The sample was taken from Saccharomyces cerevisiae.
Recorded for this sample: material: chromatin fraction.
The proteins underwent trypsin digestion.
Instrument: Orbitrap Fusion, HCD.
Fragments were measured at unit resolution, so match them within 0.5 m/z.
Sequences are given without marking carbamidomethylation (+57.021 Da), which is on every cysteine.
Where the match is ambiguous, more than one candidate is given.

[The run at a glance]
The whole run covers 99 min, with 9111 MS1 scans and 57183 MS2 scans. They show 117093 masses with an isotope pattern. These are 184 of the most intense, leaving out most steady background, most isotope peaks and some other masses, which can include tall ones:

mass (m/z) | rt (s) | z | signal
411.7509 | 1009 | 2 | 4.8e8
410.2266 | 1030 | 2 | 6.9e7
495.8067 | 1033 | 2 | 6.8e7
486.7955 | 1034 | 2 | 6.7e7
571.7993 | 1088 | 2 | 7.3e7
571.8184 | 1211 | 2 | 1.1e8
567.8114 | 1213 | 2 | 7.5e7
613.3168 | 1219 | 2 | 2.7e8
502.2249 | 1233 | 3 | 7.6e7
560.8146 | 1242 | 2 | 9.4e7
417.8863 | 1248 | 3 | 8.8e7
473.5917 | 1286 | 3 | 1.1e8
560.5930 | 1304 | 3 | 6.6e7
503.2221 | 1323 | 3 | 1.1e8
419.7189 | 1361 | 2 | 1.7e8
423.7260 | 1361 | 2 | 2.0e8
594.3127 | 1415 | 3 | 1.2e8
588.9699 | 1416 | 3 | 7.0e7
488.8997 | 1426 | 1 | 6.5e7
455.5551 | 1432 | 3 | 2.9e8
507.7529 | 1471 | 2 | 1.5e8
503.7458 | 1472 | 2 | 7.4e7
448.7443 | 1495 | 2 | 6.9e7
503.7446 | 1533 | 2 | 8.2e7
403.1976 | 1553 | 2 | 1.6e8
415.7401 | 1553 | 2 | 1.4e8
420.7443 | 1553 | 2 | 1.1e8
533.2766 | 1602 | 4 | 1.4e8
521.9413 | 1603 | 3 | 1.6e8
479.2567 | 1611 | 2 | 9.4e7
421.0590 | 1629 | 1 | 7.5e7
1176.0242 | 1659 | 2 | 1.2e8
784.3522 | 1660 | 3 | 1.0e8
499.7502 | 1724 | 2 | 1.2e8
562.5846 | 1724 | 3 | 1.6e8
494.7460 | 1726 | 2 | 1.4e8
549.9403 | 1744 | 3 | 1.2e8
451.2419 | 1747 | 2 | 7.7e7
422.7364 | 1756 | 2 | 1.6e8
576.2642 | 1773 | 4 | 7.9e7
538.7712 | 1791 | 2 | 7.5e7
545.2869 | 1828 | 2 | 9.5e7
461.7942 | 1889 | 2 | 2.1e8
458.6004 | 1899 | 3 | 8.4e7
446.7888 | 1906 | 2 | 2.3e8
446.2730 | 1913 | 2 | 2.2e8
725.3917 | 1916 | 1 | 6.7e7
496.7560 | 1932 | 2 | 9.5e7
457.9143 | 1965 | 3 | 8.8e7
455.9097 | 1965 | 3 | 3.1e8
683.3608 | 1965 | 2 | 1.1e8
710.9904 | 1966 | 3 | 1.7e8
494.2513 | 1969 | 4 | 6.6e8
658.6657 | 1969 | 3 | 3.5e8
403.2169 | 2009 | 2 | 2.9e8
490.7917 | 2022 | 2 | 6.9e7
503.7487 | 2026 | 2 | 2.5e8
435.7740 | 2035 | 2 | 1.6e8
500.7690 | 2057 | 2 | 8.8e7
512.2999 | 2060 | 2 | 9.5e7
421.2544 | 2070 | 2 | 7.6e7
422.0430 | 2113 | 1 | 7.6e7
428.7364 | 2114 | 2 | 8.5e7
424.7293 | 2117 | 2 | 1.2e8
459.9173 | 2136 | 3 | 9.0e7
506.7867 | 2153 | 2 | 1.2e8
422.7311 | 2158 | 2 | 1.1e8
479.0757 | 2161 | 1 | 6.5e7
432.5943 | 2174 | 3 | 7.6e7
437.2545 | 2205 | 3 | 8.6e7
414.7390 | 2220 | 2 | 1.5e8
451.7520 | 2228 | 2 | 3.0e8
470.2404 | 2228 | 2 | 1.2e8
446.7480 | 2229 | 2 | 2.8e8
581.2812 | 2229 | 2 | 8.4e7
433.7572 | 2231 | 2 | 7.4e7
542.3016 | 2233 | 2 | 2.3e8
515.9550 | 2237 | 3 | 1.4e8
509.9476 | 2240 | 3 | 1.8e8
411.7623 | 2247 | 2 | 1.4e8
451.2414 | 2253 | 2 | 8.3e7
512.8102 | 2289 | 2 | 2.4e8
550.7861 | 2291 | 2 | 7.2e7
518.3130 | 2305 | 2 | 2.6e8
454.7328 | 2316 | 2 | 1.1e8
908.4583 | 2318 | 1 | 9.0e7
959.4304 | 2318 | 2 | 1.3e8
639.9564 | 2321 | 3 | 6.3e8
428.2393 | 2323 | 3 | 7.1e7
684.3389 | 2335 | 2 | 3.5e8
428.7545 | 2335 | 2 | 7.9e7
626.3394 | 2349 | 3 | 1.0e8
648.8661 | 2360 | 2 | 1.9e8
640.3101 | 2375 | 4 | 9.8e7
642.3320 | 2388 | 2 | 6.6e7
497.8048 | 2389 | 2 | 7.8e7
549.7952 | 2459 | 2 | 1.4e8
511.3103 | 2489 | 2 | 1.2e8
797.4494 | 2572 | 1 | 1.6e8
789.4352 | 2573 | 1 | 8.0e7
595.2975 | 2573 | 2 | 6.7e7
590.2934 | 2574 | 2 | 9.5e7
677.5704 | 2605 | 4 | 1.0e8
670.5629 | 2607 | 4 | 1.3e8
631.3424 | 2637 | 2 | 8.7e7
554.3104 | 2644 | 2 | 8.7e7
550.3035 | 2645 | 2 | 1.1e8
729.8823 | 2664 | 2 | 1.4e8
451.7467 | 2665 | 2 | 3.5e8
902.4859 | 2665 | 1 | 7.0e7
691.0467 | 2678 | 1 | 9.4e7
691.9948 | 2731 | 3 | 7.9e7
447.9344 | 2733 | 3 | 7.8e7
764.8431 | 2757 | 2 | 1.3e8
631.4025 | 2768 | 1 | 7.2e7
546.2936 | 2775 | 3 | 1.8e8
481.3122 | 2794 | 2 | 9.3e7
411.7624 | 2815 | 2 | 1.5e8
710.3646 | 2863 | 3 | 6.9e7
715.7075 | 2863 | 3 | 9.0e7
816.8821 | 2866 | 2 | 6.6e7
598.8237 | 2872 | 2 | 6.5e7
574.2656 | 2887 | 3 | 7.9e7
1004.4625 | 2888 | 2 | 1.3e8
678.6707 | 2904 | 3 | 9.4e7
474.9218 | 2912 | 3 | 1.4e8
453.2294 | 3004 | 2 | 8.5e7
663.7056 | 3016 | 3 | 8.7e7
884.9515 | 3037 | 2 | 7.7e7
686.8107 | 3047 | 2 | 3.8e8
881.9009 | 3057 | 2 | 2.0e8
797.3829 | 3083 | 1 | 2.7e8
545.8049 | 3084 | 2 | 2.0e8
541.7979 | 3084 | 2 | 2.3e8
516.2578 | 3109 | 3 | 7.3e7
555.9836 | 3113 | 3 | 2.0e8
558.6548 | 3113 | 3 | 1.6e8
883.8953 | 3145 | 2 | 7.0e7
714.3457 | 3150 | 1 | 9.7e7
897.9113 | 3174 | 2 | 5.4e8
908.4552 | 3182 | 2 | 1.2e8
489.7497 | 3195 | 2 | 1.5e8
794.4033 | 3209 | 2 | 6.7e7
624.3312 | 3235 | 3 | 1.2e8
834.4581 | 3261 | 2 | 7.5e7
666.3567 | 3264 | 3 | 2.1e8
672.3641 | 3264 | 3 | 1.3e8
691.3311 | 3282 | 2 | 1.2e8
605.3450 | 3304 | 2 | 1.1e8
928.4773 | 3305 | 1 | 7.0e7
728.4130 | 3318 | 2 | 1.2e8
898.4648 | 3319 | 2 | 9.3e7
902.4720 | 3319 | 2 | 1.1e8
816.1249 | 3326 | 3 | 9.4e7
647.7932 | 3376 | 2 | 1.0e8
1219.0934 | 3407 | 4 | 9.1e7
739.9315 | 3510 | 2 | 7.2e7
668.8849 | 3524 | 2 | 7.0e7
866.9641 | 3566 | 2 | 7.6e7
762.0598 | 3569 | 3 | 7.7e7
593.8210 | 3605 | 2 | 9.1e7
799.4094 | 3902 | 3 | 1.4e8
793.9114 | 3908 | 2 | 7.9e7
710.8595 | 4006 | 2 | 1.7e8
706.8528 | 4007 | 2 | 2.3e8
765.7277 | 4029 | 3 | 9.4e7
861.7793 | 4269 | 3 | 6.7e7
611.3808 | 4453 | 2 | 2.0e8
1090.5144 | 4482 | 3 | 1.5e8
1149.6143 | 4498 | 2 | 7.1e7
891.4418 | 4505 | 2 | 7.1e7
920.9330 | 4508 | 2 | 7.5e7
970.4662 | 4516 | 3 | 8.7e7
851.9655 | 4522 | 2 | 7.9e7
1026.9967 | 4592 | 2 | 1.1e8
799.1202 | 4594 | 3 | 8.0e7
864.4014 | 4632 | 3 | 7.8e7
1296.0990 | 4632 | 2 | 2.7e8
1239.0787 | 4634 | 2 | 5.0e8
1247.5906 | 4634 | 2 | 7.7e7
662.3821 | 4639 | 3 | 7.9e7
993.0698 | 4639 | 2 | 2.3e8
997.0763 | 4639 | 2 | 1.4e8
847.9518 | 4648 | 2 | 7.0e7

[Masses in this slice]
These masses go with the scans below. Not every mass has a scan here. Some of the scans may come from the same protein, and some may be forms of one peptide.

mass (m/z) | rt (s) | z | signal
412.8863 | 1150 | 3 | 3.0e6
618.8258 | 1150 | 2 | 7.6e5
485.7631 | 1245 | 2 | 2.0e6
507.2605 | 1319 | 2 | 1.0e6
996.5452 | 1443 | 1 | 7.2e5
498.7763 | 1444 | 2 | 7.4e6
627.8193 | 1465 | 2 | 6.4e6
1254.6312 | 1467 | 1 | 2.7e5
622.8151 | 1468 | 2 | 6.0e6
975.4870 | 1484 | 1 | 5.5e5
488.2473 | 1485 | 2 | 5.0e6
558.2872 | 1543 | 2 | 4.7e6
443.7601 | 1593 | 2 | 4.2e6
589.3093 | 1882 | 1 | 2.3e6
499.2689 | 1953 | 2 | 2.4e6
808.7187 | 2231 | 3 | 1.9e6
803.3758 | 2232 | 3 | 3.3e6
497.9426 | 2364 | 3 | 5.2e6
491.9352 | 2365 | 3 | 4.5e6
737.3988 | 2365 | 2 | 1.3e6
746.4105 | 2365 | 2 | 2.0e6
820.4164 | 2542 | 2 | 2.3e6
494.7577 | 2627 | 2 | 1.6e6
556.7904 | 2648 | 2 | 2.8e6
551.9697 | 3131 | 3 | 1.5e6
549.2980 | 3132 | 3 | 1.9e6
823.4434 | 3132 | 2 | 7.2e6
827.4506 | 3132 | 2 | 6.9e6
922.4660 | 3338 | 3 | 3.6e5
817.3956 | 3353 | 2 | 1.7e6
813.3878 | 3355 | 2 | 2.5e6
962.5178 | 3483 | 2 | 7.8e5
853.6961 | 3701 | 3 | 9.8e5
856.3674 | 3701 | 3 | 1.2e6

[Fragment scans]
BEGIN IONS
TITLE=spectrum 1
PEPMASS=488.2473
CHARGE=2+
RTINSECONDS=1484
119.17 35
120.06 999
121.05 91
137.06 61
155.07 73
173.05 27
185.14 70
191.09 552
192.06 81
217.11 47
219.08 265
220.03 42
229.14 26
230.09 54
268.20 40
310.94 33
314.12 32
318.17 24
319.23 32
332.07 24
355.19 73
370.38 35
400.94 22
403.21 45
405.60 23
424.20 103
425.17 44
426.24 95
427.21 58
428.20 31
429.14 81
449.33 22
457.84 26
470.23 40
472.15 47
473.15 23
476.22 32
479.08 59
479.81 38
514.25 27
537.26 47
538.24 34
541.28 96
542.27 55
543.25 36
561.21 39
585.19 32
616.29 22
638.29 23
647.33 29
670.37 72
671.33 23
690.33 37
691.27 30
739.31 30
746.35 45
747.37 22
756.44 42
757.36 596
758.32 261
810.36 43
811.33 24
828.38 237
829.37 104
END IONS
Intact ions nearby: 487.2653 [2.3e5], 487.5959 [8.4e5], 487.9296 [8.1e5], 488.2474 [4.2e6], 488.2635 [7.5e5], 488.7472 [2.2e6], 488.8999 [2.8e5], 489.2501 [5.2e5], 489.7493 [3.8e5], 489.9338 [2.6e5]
Proposed peptides: {"FASEDASIK[+8.0142]": "confident"}
Marked peaks: y1 155.07, y2 268.20, y3 355.19, y4 426.24, y5 541.28, y6 670.37, y7 757.36, y8 828.38, b2 219.08, y1-H2O 137.06, y7-H2O 739.31, y8-H2O 810.36, b7-H2O 690.33, a2 191.09, y6 iso1 671.33, y7 iso1 758.32, y8 iso1 829.37

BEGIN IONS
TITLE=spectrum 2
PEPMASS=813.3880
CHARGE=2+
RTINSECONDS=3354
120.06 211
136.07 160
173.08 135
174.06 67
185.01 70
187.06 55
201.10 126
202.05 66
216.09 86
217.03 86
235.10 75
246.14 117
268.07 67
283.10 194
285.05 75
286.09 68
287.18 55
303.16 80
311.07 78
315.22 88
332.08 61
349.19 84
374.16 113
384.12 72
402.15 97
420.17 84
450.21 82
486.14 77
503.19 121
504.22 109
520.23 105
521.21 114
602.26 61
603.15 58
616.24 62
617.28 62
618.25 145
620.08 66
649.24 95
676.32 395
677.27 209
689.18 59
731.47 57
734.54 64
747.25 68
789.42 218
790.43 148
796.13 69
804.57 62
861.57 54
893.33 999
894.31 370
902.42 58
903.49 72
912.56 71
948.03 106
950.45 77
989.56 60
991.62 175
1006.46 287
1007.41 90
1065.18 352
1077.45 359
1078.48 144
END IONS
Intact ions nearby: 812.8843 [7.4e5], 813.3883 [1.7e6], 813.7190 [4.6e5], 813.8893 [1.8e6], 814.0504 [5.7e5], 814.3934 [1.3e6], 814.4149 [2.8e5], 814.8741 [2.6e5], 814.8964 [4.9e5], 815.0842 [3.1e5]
Proposed peptides: {"VTNSFALPFEEDEK": "confident"}
Marked peaks: y4 520.23, y5 649.24, y7 893.33, y8 1006.46, y9 1077.45, b2 201.10, b3 315.22, b4 402.15, y4-NH3 503.19, b4-H2O 384.12, b6-H2O 602.26, a2 173.08, a5 521.21, a4 or y3-NH3 374.16, immonium F 120.06, y7 iso1 894.31, y8 iso1 1007.41, y9 iso1 1078.48

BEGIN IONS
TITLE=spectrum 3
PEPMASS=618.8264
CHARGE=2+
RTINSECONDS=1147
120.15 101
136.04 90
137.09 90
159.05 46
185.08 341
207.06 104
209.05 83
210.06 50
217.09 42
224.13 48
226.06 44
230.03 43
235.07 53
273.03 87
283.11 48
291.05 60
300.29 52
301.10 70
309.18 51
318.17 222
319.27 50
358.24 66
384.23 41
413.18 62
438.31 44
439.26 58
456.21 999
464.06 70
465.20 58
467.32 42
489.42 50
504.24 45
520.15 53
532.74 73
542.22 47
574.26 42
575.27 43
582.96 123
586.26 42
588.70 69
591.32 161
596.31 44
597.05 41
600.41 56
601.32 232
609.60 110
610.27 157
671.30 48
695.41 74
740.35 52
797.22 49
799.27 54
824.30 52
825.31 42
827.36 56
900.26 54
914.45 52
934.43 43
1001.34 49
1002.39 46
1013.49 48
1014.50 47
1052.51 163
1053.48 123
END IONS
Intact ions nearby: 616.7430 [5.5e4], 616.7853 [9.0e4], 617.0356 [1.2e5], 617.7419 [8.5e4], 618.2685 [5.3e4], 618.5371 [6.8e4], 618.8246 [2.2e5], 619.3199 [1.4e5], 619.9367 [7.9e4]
Proposed peptides: {"GR[+10.0083]LTQEEIDR[+10.0083]": "confident"}
Marked peaks: y1 185.08, y2 300.29, y3 413.18, y4 542.22, y5 671.30, y6 799.27, y7 900.26, y8 1013.49, b2 224.13, b4 438.31, b6 695.41, b7 824.30, b9 1052.51, y2-NH3 283.11, b2-NH3 207.06, a3 309.18, p-H2O^2 609.60, b9 iso1 1053.48

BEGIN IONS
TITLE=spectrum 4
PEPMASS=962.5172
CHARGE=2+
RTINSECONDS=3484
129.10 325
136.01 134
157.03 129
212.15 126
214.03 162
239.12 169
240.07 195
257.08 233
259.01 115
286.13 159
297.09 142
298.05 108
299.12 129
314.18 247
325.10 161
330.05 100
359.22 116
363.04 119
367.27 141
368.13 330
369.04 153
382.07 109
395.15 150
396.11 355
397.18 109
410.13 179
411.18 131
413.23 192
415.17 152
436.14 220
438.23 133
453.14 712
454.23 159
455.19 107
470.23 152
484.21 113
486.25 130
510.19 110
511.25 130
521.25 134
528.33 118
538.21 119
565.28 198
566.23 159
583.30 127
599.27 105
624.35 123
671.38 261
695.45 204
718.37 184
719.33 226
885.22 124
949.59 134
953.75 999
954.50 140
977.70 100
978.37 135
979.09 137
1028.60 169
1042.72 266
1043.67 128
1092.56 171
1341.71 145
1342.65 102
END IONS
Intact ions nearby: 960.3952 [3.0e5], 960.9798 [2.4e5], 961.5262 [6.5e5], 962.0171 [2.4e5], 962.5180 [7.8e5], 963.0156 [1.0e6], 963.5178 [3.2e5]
Proposed peptides: {"QQGVGLPTDAYVAIEQVK[+8.0142]": "confident"}
Marked peaks: y4 511.25, y5 624.35, y6 695.45, y9 1028.60, y12 1341.71, y12^2 671.38, b2 257.08, b3 314.18, b4 413.23, b5 470.23, b6 583.30, b2-H2O 239.12, b2-NH3 240.07, b3-NH3 297.09, b4-H2O 395.15, b4-NH3 396.11, b5-NH3 453.14, b6-H2O 565.28, a3 286.13, p-H2O^2 953.75, immonium Y 136.01, b4-NH3 iso1 397.18, b5-NH3 iso1 454.23, y12 iso1 1342.65

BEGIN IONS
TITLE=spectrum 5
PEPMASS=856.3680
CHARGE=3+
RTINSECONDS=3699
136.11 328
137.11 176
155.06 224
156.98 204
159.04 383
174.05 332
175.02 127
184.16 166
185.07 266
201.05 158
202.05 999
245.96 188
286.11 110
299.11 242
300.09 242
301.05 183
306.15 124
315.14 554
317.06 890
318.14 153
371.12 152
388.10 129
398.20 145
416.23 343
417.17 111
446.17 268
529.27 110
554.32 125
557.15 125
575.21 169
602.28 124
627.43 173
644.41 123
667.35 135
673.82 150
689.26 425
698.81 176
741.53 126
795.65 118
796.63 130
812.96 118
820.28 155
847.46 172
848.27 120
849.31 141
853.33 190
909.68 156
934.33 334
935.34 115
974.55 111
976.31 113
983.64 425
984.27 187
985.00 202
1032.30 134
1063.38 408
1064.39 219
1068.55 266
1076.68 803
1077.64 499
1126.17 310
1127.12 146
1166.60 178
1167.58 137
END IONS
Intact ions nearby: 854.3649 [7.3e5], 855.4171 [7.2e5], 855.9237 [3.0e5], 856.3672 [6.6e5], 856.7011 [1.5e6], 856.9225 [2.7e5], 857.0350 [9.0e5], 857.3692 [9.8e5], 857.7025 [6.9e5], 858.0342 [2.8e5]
Proposed peptides: {"NSDVWFLDHNYIENMNEMCK[+8.0142]": "confident"}
Marked peaks: y1 155.06, y2 315.14, y3 446.17, y4 575.21, y5 689.26, y6 820.28, y7 934.33, y8 1063.38, y13^2 853.33, y15^2 983.64, y16^2 1076.68, y17^2 1126.17, b2 202.05, b3 317.06, b4 416.23, b5 602.28, y15-H2O^2 974.55, b2-NH3 185.07, b3-H2O 299.11, b3-NH3 300.09, b4-H2O 398.20, a2 174.05, immonium Y 136.11, immonium W 159.04, b4 iso1 417.17, y7 iso1 935.34, y8 iso1 1064.39

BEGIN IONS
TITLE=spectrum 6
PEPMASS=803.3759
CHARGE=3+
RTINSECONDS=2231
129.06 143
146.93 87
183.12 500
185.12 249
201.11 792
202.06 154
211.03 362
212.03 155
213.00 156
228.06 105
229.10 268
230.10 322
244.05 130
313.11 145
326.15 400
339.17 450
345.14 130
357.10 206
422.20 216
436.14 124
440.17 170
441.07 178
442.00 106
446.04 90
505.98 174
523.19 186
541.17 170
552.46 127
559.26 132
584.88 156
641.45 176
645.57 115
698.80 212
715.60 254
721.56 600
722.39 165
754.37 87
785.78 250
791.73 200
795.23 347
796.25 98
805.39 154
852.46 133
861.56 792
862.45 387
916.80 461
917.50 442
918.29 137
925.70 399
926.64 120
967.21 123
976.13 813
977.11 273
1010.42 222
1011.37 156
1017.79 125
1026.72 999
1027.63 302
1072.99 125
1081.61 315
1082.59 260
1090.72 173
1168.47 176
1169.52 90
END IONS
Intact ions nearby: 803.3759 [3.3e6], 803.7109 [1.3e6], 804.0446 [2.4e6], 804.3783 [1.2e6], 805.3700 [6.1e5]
Proposed peptides: {"EVQTTQDPLDISASKTEECEK": "confident"}
Marked peaks: y1 146.93, y3 436.14, y6 795.23, y8 1010.42, y8^2 505.98, y9 1081.61, y10 1168.47, y10^2 584.88, y11^2 641.45, y12^2 698.80, y15^2 861.56, y16^2 925.70, y17^2 976.13, y18^2 1026.72, y19^2 1090.72, b2 229.10, b3 357.10, b5 559.26, y1-H2O 129.06, b2-H2O 211.03, b3-H2O 339.17, b4-H2O 440.17, a2 201.11, b5-H2O or y9^2 541.17, y6 iso1 796.25, y8 iso1 1011.37, y9 iso1 1082.59, y10 iso1 1169.52

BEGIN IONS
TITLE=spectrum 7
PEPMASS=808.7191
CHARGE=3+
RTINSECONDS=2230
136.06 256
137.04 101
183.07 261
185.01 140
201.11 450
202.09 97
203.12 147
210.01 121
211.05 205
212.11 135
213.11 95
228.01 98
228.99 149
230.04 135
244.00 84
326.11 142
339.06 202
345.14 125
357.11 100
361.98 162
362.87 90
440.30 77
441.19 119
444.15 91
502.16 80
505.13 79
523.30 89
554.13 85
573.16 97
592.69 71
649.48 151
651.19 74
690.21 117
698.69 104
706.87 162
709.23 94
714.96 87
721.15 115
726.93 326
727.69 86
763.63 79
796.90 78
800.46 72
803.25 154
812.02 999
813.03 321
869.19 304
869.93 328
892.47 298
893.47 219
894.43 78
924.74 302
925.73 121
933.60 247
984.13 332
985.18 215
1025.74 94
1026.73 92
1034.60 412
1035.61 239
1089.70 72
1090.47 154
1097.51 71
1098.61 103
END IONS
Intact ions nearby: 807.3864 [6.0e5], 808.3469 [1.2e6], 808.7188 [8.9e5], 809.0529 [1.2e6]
Compared with scan 6, the neutral mass is about 16.03 Da heavier. The peaks in common include that scan's b2 and b3. Shifted by that mass, divided by the ion's charge: that scan's y9 to 1097.51, y10^2 to 592.69, y11^2 to 649.48, y12^2 to 706.87, y15^2 to 869.19.
Proposed peptides: {"EVQTTQDPLDISASK[+8.0142]TEECEK[+8.0142]": "confident"}
Marked peaks: y3 444.15, y4 573.16, y6 803.25, y9 1097.51, y10^2 592.69, y11^2 649.48, y12^2 706.87, y13^2 763.63, y14^2 812.02, y15^2 869.19, y16^2 933.60, y17^2 984.13, y18^2 1034.60, y18^3 690.21, y19^2 1098.61, b2 228.99, b3 357.11, y19-H2O^2 1089.70, b2-H2O 211.05, b4-H2O 440.30, b4-NH3 441.19, a2 201.11

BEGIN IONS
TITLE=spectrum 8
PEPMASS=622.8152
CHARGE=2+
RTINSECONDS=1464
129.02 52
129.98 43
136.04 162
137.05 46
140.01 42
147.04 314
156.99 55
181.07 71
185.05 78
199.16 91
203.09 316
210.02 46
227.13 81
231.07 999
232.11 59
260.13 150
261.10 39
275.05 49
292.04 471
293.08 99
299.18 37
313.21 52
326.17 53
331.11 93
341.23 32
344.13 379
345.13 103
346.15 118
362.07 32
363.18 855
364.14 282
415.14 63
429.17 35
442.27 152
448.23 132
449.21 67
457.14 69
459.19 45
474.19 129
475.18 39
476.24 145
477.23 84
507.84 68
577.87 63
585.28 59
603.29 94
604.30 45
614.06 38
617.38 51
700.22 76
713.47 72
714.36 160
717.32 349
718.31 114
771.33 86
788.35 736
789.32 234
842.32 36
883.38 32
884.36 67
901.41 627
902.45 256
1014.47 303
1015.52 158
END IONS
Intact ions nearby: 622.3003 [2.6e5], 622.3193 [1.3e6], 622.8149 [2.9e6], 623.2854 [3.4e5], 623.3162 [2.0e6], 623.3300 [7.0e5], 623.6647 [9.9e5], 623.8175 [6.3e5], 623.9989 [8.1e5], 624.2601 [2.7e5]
Proposed peptides: {"TEILANEQGNR": "confident"}
Marked peaks: y3 346.15, y4 474.19, y5 603.29, y6 717.32, y7 788.35, y8 901.41, y9 1014.47, y9^2 507.84, b2 231.07, b3 344.13, b7 771.33, y1-H2O 156.99, y5-H2O 585.28, y6-NH3 700.22, y8-H2O 883.38, y8-NH3 884.36, y8-H2O^2 442.27, b3-H2O 326.17, a2 203.09, a4 429.17, y4 iso1 475.18, y5 iso1 604.30, y6 iso1 718.31, y7 iso1 789.32, y8 iso1 902.45, y9 iso1 1015.52

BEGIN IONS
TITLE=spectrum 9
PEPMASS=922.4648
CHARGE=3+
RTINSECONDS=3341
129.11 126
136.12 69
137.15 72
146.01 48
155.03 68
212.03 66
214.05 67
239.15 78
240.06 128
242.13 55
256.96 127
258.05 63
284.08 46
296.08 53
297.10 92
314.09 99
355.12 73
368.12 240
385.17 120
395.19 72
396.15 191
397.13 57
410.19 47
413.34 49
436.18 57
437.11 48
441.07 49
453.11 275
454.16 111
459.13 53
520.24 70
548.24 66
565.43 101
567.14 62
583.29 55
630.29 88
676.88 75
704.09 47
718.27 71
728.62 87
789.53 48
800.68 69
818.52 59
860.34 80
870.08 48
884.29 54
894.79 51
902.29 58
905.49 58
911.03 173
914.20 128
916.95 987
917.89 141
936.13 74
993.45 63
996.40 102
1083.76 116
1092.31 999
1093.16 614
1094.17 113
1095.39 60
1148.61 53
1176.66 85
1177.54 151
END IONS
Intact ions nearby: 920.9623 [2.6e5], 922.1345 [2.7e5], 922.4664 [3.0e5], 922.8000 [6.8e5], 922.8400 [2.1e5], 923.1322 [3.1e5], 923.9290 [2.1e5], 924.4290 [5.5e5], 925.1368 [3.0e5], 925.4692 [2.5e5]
Relative to scan 4, the neutral mass is about 841.35 Da heavier. The peaks in common include scan 4's b2, b3 and b6. Shifted by that mass, divided by the ion's charge: that scan's y12^2 to 1092.31 (y20^2 here).
Proposed peptides: {"QQGVGLPTDAYVAIEQVK[+8.0142]DDGTSTEK[+8.0142]": "confident"}
Marked peaks: y1 155.03, y2 284.08, y3 385.17, y6 630.29, y8 860.34, y9 996.40, y10^2 548.24, y12^2 676.88, y15^2 818.52, y20^2 1092.31, y20^3 728.62, y21^2 1148.61, y22^2 1177.54, b2 256.96, b2^2 129.11, b3 314.09, b6 583.29, y1-H2O 137.15, y3-NH3 368.12, b2-H2O 239.15, b2-NH3 240.06, b3-H2O 296.08, b3-NH3 297.10, b4-H2O 395.19, b4-NH3 396.15, b5-NH3 453.11, immonium Y 136.12, b4-NH3 iso1 397.13

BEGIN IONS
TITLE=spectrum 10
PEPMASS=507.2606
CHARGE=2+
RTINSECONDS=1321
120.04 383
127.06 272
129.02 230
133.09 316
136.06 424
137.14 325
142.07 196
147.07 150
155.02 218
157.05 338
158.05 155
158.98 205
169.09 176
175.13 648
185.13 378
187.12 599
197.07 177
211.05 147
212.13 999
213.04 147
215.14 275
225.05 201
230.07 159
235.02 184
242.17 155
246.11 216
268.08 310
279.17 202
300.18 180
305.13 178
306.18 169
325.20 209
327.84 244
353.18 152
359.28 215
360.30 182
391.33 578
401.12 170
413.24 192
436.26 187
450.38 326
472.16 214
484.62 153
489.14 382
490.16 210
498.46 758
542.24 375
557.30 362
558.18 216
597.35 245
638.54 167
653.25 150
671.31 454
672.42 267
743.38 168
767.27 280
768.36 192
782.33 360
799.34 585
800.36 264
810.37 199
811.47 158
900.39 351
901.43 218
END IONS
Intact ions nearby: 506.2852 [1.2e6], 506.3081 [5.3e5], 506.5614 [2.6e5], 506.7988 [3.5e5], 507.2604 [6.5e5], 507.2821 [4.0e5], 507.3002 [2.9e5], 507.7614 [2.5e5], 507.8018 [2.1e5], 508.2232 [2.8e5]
Relative to scan 3, this peptide measures about 223.13 Da lighter. The peaks in common include scan 3's y1, y2, y3, y4, y5, y6 and y7. Moved by the same mass: scan 3's b4 to 215.14 (b2 here), b6 to 472.16 (b4 here).
Proposed peptides: {"LTQEEIDR[+10.0083]": "confident"}
Marked peaks: y1 185.13, y2 300.18, y3 413.24, y4 542.24, y5 671.31, y6 799.34, y7 900.39, b2 215.14, b4 472.16, y5-H2O 653.25, b2-H2O 197.07, b3-H2O 325.20, a2 187.12, p-H2O^2 498.46, y6 iso1 800.36, y7 iso1 901.43

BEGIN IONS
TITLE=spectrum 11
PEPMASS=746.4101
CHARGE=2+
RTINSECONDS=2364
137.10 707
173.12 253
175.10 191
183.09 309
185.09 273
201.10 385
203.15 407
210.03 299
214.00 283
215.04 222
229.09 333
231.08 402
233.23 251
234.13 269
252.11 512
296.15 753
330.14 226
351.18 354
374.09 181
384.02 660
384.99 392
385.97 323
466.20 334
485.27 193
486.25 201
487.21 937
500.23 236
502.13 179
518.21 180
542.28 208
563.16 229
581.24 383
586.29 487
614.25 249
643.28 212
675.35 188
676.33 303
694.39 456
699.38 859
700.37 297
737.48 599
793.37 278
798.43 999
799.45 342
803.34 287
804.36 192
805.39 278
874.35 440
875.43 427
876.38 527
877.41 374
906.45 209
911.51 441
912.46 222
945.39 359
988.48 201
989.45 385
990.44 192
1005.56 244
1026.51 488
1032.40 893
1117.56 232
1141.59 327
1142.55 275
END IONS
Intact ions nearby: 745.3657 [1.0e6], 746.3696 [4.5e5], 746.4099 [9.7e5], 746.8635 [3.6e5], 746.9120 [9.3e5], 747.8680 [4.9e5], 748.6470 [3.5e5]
Proposed peptides: {"K[+8.0142]DVDDIVLVGGSTR[+10.0083]": "confident"}
Marked peaks: y1 185.09, y5 487.21, y6 586.29, y7 699.38, y8 798.43, y9 911.51, y10 1026.51, y11 1141.59, b2 252.11, b3 351.18, b4 466.20, b5 581.24, b6 694.39, b7 793.37, b8 906.45, b9 1005.56, b2-H2O 234.13, b5-H2O 563.16, b6-H2O 676.33, b9-NH3 988.48, p-H2O^2 737.48, y7 iso1 700.37, y8 iso1 799.45, y9 iso1 912.46, y11 iso1 1142.55

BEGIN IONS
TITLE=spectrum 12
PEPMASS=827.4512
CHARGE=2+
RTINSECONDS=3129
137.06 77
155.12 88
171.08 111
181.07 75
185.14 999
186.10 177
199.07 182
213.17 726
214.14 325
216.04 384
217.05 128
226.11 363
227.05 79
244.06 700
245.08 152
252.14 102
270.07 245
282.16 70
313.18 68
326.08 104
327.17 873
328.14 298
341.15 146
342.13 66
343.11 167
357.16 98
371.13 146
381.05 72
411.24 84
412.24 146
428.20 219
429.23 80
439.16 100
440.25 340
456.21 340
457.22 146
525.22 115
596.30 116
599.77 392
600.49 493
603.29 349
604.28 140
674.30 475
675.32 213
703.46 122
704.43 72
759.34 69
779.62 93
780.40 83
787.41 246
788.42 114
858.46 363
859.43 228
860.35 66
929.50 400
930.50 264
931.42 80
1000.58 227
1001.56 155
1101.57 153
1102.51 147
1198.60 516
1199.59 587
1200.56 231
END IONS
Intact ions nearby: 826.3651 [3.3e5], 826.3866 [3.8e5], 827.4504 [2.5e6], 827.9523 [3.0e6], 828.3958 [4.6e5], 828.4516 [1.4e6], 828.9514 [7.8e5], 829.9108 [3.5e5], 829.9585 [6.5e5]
Proposed peptides: {"IVNEPTAAAIAYGLDK[+8.0142]": "confident"}
Marked peaks: y1 155.12, y2 270.07, y4 440.25, y5 603.29, y6 674.30, y7 787.41, y8 858.46, y9 929.50, y10 1000.58, y11 1101.57, y12 1198.60, y12^2 599.77, b2 213.17, b3 327.17, b4 456.21, y1-H2O 137.06, y2-H2O 252.14, b4-NH3 439.16, a2 185.14, a4 428.20, a5 525.22, y5 iso1 604.28, y6 iso1 675.32, y7 iso1 788.42, y8 iso1 859.43, y9 iso1 930.50, y10 iso1 1001.56

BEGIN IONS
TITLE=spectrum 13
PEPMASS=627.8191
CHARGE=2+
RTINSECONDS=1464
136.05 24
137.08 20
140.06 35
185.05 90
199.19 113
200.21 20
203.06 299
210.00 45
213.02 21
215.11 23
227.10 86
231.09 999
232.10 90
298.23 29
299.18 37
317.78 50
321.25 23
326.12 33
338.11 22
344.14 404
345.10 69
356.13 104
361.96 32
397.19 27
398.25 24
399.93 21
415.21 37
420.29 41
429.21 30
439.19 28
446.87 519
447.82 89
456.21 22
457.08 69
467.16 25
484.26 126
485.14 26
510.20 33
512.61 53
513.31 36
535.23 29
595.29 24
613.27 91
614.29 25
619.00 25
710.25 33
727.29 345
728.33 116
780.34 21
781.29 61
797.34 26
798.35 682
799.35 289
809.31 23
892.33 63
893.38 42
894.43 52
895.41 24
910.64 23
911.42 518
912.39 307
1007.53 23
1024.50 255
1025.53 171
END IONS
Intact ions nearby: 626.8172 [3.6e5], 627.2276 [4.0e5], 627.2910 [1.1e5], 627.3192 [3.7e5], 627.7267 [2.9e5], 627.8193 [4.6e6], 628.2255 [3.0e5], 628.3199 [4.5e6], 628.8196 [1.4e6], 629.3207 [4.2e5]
Against scan 8, this peptide measures about 10.01 Da heavier. Shared peaks include that scan's b2 and b3. Shifted by that mass: scan 8's y3 to 356.13, y4 to 484.26, y5 to 613.27, y6 to 727.29, y7 to 798.35.
Proposed peptides: {"TEILANEQGNR[+10.0083]": "confident"}
Marked peaks: y1 185.05, y2 299.18, y3 356.13, y4 484.26, y5 613.27, y6 727.29, y7 798.35, y8 911.42, y8^2 456.21, y9 1024.50, b2 231.09, b3 344.14, b4 457.08, y3-H2O 338.11, y4-NH3 467.16, y5-H2O 595.29, y6-NH3 710.25, y7-H2O 780.34, y7-NH3 781.29, y8-NH3 894.43, y9-NH3 1007.53, b2-H2O 213.02, b3-H2O 326.12, b4-H2O 439.19, b5-H2O 510.20, a2 203.06, a4 429.21, y4 iso1 485.14, y6 iso1 728.33, y7 iso1 799.35, y8-NH3 iso1 895.41, y8 iso1 912.39, y9 iso1 1025.53

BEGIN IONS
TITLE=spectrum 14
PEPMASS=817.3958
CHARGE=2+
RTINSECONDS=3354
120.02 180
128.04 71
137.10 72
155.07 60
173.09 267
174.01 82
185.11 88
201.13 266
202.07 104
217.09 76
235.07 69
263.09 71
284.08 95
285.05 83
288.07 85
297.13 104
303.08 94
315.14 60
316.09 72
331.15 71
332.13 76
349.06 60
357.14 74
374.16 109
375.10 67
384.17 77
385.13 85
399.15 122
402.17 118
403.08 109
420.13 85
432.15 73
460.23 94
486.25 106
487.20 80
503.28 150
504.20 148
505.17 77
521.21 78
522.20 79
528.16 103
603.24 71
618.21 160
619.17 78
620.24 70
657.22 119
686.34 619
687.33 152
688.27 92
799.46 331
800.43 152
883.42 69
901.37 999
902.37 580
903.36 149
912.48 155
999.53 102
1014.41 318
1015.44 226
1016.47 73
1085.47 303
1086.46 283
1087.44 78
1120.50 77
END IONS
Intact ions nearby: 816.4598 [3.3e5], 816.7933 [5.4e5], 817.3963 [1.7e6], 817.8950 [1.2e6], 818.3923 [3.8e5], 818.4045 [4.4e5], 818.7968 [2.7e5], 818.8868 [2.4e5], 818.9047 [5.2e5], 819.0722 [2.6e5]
Against scan 2, this peptide measures about 8.02 Da heavier. The peaks in common include scan 2's b2, b3 and b4. Moved by the same mass: that scan's y4 to 528.16, y5 to 657.22, y7 to 901.37, y8 to 1014.41, y9 to 1085.47.
Proposed peptides: {"VTNSFALPFEEDEK[+8.0142]": "confident"}
Marked peaks: y1 155.07, y2 284.08, y3 399.15, y4 528.16, y5 657.22, y7 901.37, y8 1014.41, y9 1085.47, b2 201.13, b3 315.14, b4 402.17, b6 620.24, y1-H2O 137.10, y7-H2O 883.42, b3-H2O 297.13, b4-H2O 384.17, b4-NH3 385.13, b6-NH3 603.24, a2 173.09, a4 374.16, a5 521.21, immonium F 120.02, y7 iso1 902.37, y8 iso1 1015.44

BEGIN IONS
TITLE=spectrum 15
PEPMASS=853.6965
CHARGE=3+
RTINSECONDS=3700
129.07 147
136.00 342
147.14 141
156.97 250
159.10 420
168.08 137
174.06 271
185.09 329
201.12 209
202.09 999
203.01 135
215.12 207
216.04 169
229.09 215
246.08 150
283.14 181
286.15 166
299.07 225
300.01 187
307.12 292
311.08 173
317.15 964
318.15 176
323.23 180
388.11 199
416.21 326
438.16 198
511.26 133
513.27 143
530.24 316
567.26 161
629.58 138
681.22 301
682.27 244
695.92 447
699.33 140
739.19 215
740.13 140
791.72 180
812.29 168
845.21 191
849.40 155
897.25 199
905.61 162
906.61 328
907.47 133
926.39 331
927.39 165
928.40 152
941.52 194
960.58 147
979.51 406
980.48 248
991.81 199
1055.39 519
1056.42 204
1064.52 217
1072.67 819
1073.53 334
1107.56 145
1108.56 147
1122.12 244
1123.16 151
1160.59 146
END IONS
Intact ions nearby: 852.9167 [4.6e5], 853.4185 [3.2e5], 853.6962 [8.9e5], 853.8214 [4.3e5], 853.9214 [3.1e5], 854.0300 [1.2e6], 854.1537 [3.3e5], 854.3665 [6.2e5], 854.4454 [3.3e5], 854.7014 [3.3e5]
Relative to scan 5, this peptide measures about 8.01 Da lighter. Recurring here: that scan's b2, b3 and b4. Moved by the same mass: scan 5's y1 to 147.14, y2 to 307.12, y3 to 438.16, y4 to 567.26, y5 to 681.22.
Proposed peptides: {"NSDVWFLDHNYIENMNEMCK": "confident"}
Marked peaks: y1 147.14, y2 307.12, y3 438.16, y4 567.26, y5 681.22, y6 812.29, y7 926.39, y8 1055.39, y12^2 791.72, y13^2 849.40, y15^2 979.51, y16^2 1072.67, y17^2 1122.12, b2 202.09, b3 317.15, b4 416.21, y1-H2O 129.07, b2-NH3 185.09, b3-H2O 299.07, a2 174.06, immonium Y 136.00, immonium W 159.10, y7 iso1 927.39, y8 iso1 1056.42

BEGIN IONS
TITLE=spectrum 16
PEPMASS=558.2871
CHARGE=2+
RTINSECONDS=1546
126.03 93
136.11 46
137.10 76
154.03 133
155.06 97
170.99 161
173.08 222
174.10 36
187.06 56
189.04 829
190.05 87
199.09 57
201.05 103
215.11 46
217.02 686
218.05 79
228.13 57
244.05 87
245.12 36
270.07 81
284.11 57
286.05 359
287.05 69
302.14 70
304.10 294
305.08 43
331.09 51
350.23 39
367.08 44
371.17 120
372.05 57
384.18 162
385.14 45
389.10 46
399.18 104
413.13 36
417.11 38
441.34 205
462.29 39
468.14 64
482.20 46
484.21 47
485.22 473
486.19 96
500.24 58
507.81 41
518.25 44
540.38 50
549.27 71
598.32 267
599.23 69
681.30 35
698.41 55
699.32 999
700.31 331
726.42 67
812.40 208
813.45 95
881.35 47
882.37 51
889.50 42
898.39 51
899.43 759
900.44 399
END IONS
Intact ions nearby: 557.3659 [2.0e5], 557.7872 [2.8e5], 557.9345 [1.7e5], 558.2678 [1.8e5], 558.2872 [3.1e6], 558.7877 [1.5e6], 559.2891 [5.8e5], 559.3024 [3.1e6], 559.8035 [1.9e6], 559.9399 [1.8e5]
Proposed peptides: {"SESITITNDK[+8.0142]": "confident"}
Marked peaks: y1 155.06, y2 270.07, y3 384.18, y4 485.22, y5 598.32, y6 699.32, y6^2 350.23, y7 812.40, y8 899.43, b2 217.02, b3 304.10, b4 417.11, b5 518.25, y1-H2O 137.10, y3-NH3 367.08, y4-NH3 468.14, y6-H2O 681.30, y8-H2O 881.35, y8-NH3 882.37, y8-H2O^2 441.34, b2-H2O 199.09, b3-H2O 286.05, b4-H2O 399.18, b5-H2O 500.24, a2 189.04, a4 389.10, p-H2O^2 549.27, y3 iso1 385.14, y4 iso1 486.19, y5 iso1 599.23, y6 iso1 700.31, y7 iso1 813.45, y8 iso1 900.44

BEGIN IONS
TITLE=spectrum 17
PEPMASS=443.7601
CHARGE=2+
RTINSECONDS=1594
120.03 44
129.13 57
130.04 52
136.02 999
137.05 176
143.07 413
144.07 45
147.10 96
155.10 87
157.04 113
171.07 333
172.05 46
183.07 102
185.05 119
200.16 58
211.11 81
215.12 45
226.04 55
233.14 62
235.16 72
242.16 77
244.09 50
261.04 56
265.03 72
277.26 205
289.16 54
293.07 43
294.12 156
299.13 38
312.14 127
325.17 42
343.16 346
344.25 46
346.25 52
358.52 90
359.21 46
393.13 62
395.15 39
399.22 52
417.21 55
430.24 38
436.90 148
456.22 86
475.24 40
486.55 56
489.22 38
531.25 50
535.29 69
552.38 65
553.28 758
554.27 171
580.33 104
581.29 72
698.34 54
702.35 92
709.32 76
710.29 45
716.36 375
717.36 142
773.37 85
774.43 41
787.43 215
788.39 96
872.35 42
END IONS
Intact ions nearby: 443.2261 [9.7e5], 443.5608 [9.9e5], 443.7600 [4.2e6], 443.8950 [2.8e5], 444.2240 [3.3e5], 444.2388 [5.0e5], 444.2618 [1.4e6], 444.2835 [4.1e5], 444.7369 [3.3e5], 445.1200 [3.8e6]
Proposed peptides: {"VAYPITSK[+8.0142]": "confident"}
Marked peaks: y1 155.10, y2 242.16, y3 343.16, y4 456.22, y5 553.28, y5^2 277.26, y6 716.36, y7 787.43, b2 171.07, y3-H2O 325.17, y5-H2O 535.29, y6-H2O 698.34, a2 143.07, immonium Y 136.02, y5 iso1 554.27, y6 iso1 717.36, y7 iso1 788.39

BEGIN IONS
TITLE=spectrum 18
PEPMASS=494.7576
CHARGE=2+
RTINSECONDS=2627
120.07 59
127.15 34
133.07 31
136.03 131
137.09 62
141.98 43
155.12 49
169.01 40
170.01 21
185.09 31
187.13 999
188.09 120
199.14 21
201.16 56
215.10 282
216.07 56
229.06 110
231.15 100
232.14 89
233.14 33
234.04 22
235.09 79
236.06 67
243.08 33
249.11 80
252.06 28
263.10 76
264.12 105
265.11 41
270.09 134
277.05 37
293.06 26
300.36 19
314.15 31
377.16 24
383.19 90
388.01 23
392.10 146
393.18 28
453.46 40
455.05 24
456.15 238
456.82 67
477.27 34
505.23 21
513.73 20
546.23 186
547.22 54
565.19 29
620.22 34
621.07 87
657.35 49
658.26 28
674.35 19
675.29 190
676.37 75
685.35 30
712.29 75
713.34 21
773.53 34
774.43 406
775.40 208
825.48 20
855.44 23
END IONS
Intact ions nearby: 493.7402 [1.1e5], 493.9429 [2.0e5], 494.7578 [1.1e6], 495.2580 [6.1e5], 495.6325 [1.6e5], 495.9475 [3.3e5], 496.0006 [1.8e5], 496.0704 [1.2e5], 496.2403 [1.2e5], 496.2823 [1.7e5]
Proposed peptides: {"DVVEYLDK[+8.0142]": "confident"}
Marked peaks: y1 155.12, y2 270.09, y3 383.19, y4 546.23, y5 675.29, y6 774.43, b2 215.10, b3 314.15, y2-H2O 252.06, y5-H2O 657.35, y7-H2O 855.44, a2 187.13, immonium Y 136.03, y4 iso1 547.22, y5 iso1 676.37, y6 iso1 775.40

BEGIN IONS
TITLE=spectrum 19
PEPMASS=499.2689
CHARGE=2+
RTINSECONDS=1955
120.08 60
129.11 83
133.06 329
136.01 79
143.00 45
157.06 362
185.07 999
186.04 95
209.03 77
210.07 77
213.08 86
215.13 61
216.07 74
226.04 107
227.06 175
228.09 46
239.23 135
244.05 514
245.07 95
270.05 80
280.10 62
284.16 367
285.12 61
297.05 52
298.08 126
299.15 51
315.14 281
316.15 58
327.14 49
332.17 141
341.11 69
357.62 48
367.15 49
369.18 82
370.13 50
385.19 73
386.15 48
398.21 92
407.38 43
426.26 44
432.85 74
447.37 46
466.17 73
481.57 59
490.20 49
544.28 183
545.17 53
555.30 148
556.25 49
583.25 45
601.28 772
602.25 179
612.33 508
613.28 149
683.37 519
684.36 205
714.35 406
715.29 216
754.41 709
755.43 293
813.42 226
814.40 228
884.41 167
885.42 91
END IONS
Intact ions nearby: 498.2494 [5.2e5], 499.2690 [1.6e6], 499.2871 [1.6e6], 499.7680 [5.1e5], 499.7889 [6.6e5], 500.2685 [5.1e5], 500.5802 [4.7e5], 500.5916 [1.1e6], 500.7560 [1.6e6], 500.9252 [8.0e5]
Proposed peptides: {"DQAAGGLSIR[+10.0083]": "confident"}
Marked peaks: y1 185.07, y3 385.19, y5 555.30, y6 612.33, y7 683.37, y8 754.41, b2 244.05, b3 315.14, b4 386.15, b7 613.28, b9 813.42, y2-H2O 280.10, y3-H2O 367.15, b2-H2O 226.04, b2-NH3 227.06, b3-H2O 297.05, b4-NH3 369.18, b5-NH3 426.26, a2 216.07, b3-NH3 or y2 298.08, p-H2O^2 490.20, y5 iso1 556.25, y7 iso1 684.36, y8 iso1 755.43

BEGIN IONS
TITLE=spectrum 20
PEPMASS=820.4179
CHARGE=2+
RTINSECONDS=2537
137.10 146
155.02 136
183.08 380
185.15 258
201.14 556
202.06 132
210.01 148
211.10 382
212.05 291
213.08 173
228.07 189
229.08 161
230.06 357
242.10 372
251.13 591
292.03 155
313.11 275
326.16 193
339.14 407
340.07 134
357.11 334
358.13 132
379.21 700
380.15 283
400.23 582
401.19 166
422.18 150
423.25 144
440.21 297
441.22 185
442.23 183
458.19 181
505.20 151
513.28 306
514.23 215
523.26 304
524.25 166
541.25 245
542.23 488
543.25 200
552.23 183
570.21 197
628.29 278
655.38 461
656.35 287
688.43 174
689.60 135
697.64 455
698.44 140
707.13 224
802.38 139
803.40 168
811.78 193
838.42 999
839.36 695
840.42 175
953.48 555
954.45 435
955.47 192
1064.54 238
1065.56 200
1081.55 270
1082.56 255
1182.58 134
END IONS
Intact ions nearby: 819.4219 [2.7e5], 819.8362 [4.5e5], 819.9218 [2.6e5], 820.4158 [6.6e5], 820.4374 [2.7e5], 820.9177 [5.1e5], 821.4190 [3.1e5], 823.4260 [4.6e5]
Compared with scan 7, the neutral mass is about 784.31 Da lighter. The peaks in common include scan 7's b2 and b3. Shifted by that mass: scan 7's y9 to 313.11 (y3 here).
Proposed peptides: {"EVQTTQDPLDISASK[+8.0142]": "confident"}
Marked peaks: y1 155.02, y2 242.10, y3 313.11, y4 400.23, y5 513.28, y6 628.29, y8 838.42, y9 953.48, y10 1081.55, y11 1182.58, b2 229.08, b3 357.11, b4 458.19, b7 802.38, y1-H2O 137.10, b2-H2O 211.10, b3-H2O 339.14, b4-H2O 440.21, b5-H2O 541.25, b5-NH3 542.23, a2 201.14, y4 iso1 401.19, b5-NH3 iso1 543.25, y8 iso1 839.36

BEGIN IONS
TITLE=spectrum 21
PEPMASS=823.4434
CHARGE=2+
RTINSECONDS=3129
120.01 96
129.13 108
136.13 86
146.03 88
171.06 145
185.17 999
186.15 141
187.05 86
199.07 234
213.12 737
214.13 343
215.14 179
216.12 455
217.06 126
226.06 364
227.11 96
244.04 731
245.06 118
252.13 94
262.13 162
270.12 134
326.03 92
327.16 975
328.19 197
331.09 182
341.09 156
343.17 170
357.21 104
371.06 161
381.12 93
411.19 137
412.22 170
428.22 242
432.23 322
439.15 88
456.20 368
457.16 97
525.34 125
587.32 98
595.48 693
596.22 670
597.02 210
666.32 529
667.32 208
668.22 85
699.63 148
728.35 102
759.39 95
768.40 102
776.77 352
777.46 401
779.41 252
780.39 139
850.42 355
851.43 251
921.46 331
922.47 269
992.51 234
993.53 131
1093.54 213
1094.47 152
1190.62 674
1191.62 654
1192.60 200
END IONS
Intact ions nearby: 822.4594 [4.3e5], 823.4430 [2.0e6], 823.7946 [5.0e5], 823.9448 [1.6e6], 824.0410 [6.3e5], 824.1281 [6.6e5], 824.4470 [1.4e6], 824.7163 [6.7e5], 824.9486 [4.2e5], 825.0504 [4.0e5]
Compared with scan 12, this peptide measures about 8.02 Da lighter. The peaks in common include scan 12's b2, b3 and b4. Moved by the same mass: scan 12's y2 to 262.13, y4 to 432.23, y6 to 666.32, y7 to 779.41, y8 to 850.42.
Proposed peptides: {"IVNEPTAAAIAYGLDK": "confident"}
Marked peaks: y2 262.13, y4 432.23, y6 666.32, y7 779.41, y8 850.42, y9 921.46, y10 992.51, y11 1093.54, y12 1190.62, y12^2 596.22, b2 213.12, b3 327.16, b4 456.20, y1-H2O 129.13, y3-H2O 357.21, b4-NH3 439.15, a2 185.17, a4 428.22, a5 525.34, a8 768.40, immonium Y 136.13, b4 iso1 457.16, y6 iso1 667.32, y7 iso1 780.39, y8 iso1 851.43, y10 iso1 993.53, y11 iso1 1094.47

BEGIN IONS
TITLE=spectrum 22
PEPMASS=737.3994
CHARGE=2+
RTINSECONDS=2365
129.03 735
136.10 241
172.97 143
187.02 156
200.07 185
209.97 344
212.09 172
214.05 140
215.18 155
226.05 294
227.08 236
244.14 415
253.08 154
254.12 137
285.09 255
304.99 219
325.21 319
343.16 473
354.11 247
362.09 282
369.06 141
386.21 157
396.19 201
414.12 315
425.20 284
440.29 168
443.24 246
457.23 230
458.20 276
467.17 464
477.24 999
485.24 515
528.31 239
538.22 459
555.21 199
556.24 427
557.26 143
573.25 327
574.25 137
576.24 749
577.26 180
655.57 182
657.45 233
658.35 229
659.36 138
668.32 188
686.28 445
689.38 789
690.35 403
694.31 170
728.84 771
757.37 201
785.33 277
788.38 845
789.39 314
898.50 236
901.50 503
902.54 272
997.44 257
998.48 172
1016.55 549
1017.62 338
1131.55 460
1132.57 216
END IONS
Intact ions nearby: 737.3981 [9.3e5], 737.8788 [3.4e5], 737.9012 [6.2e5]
Proposed peptides: {"KDVDDIVLVGGSTR": "confident"}
Marked peaks: y5 477.24, y6 576.24, y7 689.38, y8 788.38, y9 901.50, y10 1016.55, y11 1131.55, b2 244.14, b3 343.16, b4 458.20, b5 573.25, b6 686.28, b7 785.33, b8 898.50, b9 997.44, b2-H2O 226.05, b3-H2O 325.21, b5-H2O 555.21, b6-H2O 668.32, a7 757.37, b5-NH3 or b11^2 556.24, p-H2O^2 728.84, b5 iso1 574.25, y6 iso1 577.26, y7 iso1 690.35, y8 iso1 789.39, y9 iso1 902.54, b9 iso1 998.48, y10 iso1 1017.62, y11 iso1 1132.57

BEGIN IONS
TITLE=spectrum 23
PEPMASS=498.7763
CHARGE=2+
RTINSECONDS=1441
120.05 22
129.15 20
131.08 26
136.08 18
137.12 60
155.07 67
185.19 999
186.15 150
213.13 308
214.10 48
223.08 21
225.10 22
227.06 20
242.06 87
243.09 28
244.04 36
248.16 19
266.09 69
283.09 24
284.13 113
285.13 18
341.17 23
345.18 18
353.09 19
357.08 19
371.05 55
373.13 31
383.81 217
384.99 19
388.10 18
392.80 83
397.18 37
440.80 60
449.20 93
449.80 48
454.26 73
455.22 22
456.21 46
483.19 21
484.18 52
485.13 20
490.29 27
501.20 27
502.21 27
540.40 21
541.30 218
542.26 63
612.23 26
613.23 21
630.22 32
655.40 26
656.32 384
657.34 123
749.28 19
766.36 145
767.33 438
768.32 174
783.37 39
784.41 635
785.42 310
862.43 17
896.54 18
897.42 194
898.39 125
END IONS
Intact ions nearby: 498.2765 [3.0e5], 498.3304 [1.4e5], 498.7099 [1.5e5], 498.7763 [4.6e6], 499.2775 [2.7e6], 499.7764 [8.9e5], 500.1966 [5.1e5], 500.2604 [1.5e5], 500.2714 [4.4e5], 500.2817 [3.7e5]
Proposed peptides: {"VLQDSGLEK[+8.0142]": "confident"}
Marked peaks: y1 155.07, y2 284.13, y3 397.18, y4 454.26, y5 541.30, y6 656.32, y7 784.41, y7^2 392.80, y8 897.42, y8^2 449.20, b2 213.13, b3 341.17, b4 456.21, y1-H2O 137.12, y2-H2O 266.09, y7-H2O 766.36, y7-NH3 767.33, y7-H2O^2 383.81, a2 185.19, y4 iso1 455.22, y5 iso1 542.26, y6 iso1 657.34, y7-NH3 iso1 768.32, y7 iso1 785.42, y8 iso1 898.39

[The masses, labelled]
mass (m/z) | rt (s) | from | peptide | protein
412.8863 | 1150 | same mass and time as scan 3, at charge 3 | GR[+10.0083]LTQEEIDR[+10.0083] | KAR2
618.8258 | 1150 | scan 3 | GR[+10.0083]LTQEEIDR[+10.0083] | KAR2
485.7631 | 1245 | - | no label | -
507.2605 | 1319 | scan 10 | LTQEEIDR[+10.0083] | KAR2
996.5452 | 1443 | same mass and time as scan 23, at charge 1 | VLQDSGLEK[+8.0142] | KAR2
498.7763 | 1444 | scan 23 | VLQDSGLEK[+8.0142] | KAR2
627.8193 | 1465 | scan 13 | TEILANEQGNR[+10.0083] | KAR2
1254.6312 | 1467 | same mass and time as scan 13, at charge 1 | TEILANEQGNR[+10.0083] | KAR2
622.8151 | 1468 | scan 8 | TEILANEQGNR | KAR2
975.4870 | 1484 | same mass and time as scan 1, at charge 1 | FASEDASIK[+8.0142] | KAR2
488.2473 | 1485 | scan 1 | FASEDASIK[+8.0142] | KAR2
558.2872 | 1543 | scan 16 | SESITITNDK[+8.0142] | KAR2
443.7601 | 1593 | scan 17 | VAYPITSK[+8.0142] | KAR2
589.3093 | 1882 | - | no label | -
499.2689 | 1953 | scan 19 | DQAAGGLSIR[+10.0083] | RPN8
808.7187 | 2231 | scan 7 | EVQTTQDPLDISASK[+8.0142]TEECEK[+8.0142] | TY1B-BL (or a close relative)
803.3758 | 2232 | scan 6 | EVQTTQDPLDISASKTEECEK | TY1B-BL (or a close relative)
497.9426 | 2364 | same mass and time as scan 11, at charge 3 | K[+8.0142]DVDDIVLVGGSTR[+10.0083] | KAR2
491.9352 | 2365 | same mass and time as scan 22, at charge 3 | KDVDDIVLVGGSTR | KAR2
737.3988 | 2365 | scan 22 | KDVDDIVLVGGSTR | KAR2
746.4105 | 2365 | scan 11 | K[+8.0142]DVDDIVLVGGSTR[+10.0083] | KAR2
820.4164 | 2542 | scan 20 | EVQTTQDPLDISASK[+8.0142] | TY1B-BL (or a close relative)
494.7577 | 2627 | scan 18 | DVVEYLDK[+8.0142] | RPN8
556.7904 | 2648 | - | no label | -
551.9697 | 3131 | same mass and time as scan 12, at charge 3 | IVNEPTAAAIAYGLDK[+8.0142] | KAR2
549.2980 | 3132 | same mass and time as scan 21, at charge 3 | IVNEPTAAAIAYGLDK | KAR2
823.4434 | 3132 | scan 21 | IVNEPTAAAIAYGLDK | KAR2
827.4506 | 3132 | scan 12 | IVNEPTAAAIAYGLDK[+8.0142] | KAR2
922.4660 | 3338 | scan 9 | QQGVGLPTDAYVAIEQVK[+8.0142]DDGTSTEK[+8.0142] | RPN8
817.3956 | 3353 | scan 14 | VTNSFALPFEEDEK[+8.0142] | RPN8
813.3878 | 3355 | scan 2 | VTNSFALPFEEDEK | RPN8
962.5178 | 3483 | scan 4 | QQGVGLPTDAYVAIEQVK[+8.0142] | RPN8
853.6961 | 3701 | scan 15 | NSDVWFLDHNYIENMNEMCK | RPN8
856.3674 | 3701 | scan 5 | NSDVWFLDHNYIENMNEMCK[+8.0142] | RPN8

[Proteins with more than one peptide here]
- Scans 1, 3, 8, 10, 11, 12, 13, 16, 17, 21, 22 and 23: 9 peptides of Endoplasmic reticulum chaperone BiP (KAR2, P16474). These scans cover residues 72-82, 218-233, 365-387, 541-560, 568-576 and 645-652 of its 682 residues.
- Scans 2, 4, 5, 9, 14, 15, 18 and 19: 6 peptides of 26S proteasome regulatory subunit RPN8 (RPN8, Q08723). These scans cover residues 48-81, 127-152, 180-189 and 206-213 of its 338 residues.
- Scans 6, 7 and 20: 2 peptides of Transposon Ty1-BL Gag-Pol polyprotein (TY1B-BL, Q12490). These scans cover residues 25-45 of its 1755 residues. Each could also come from a close relative.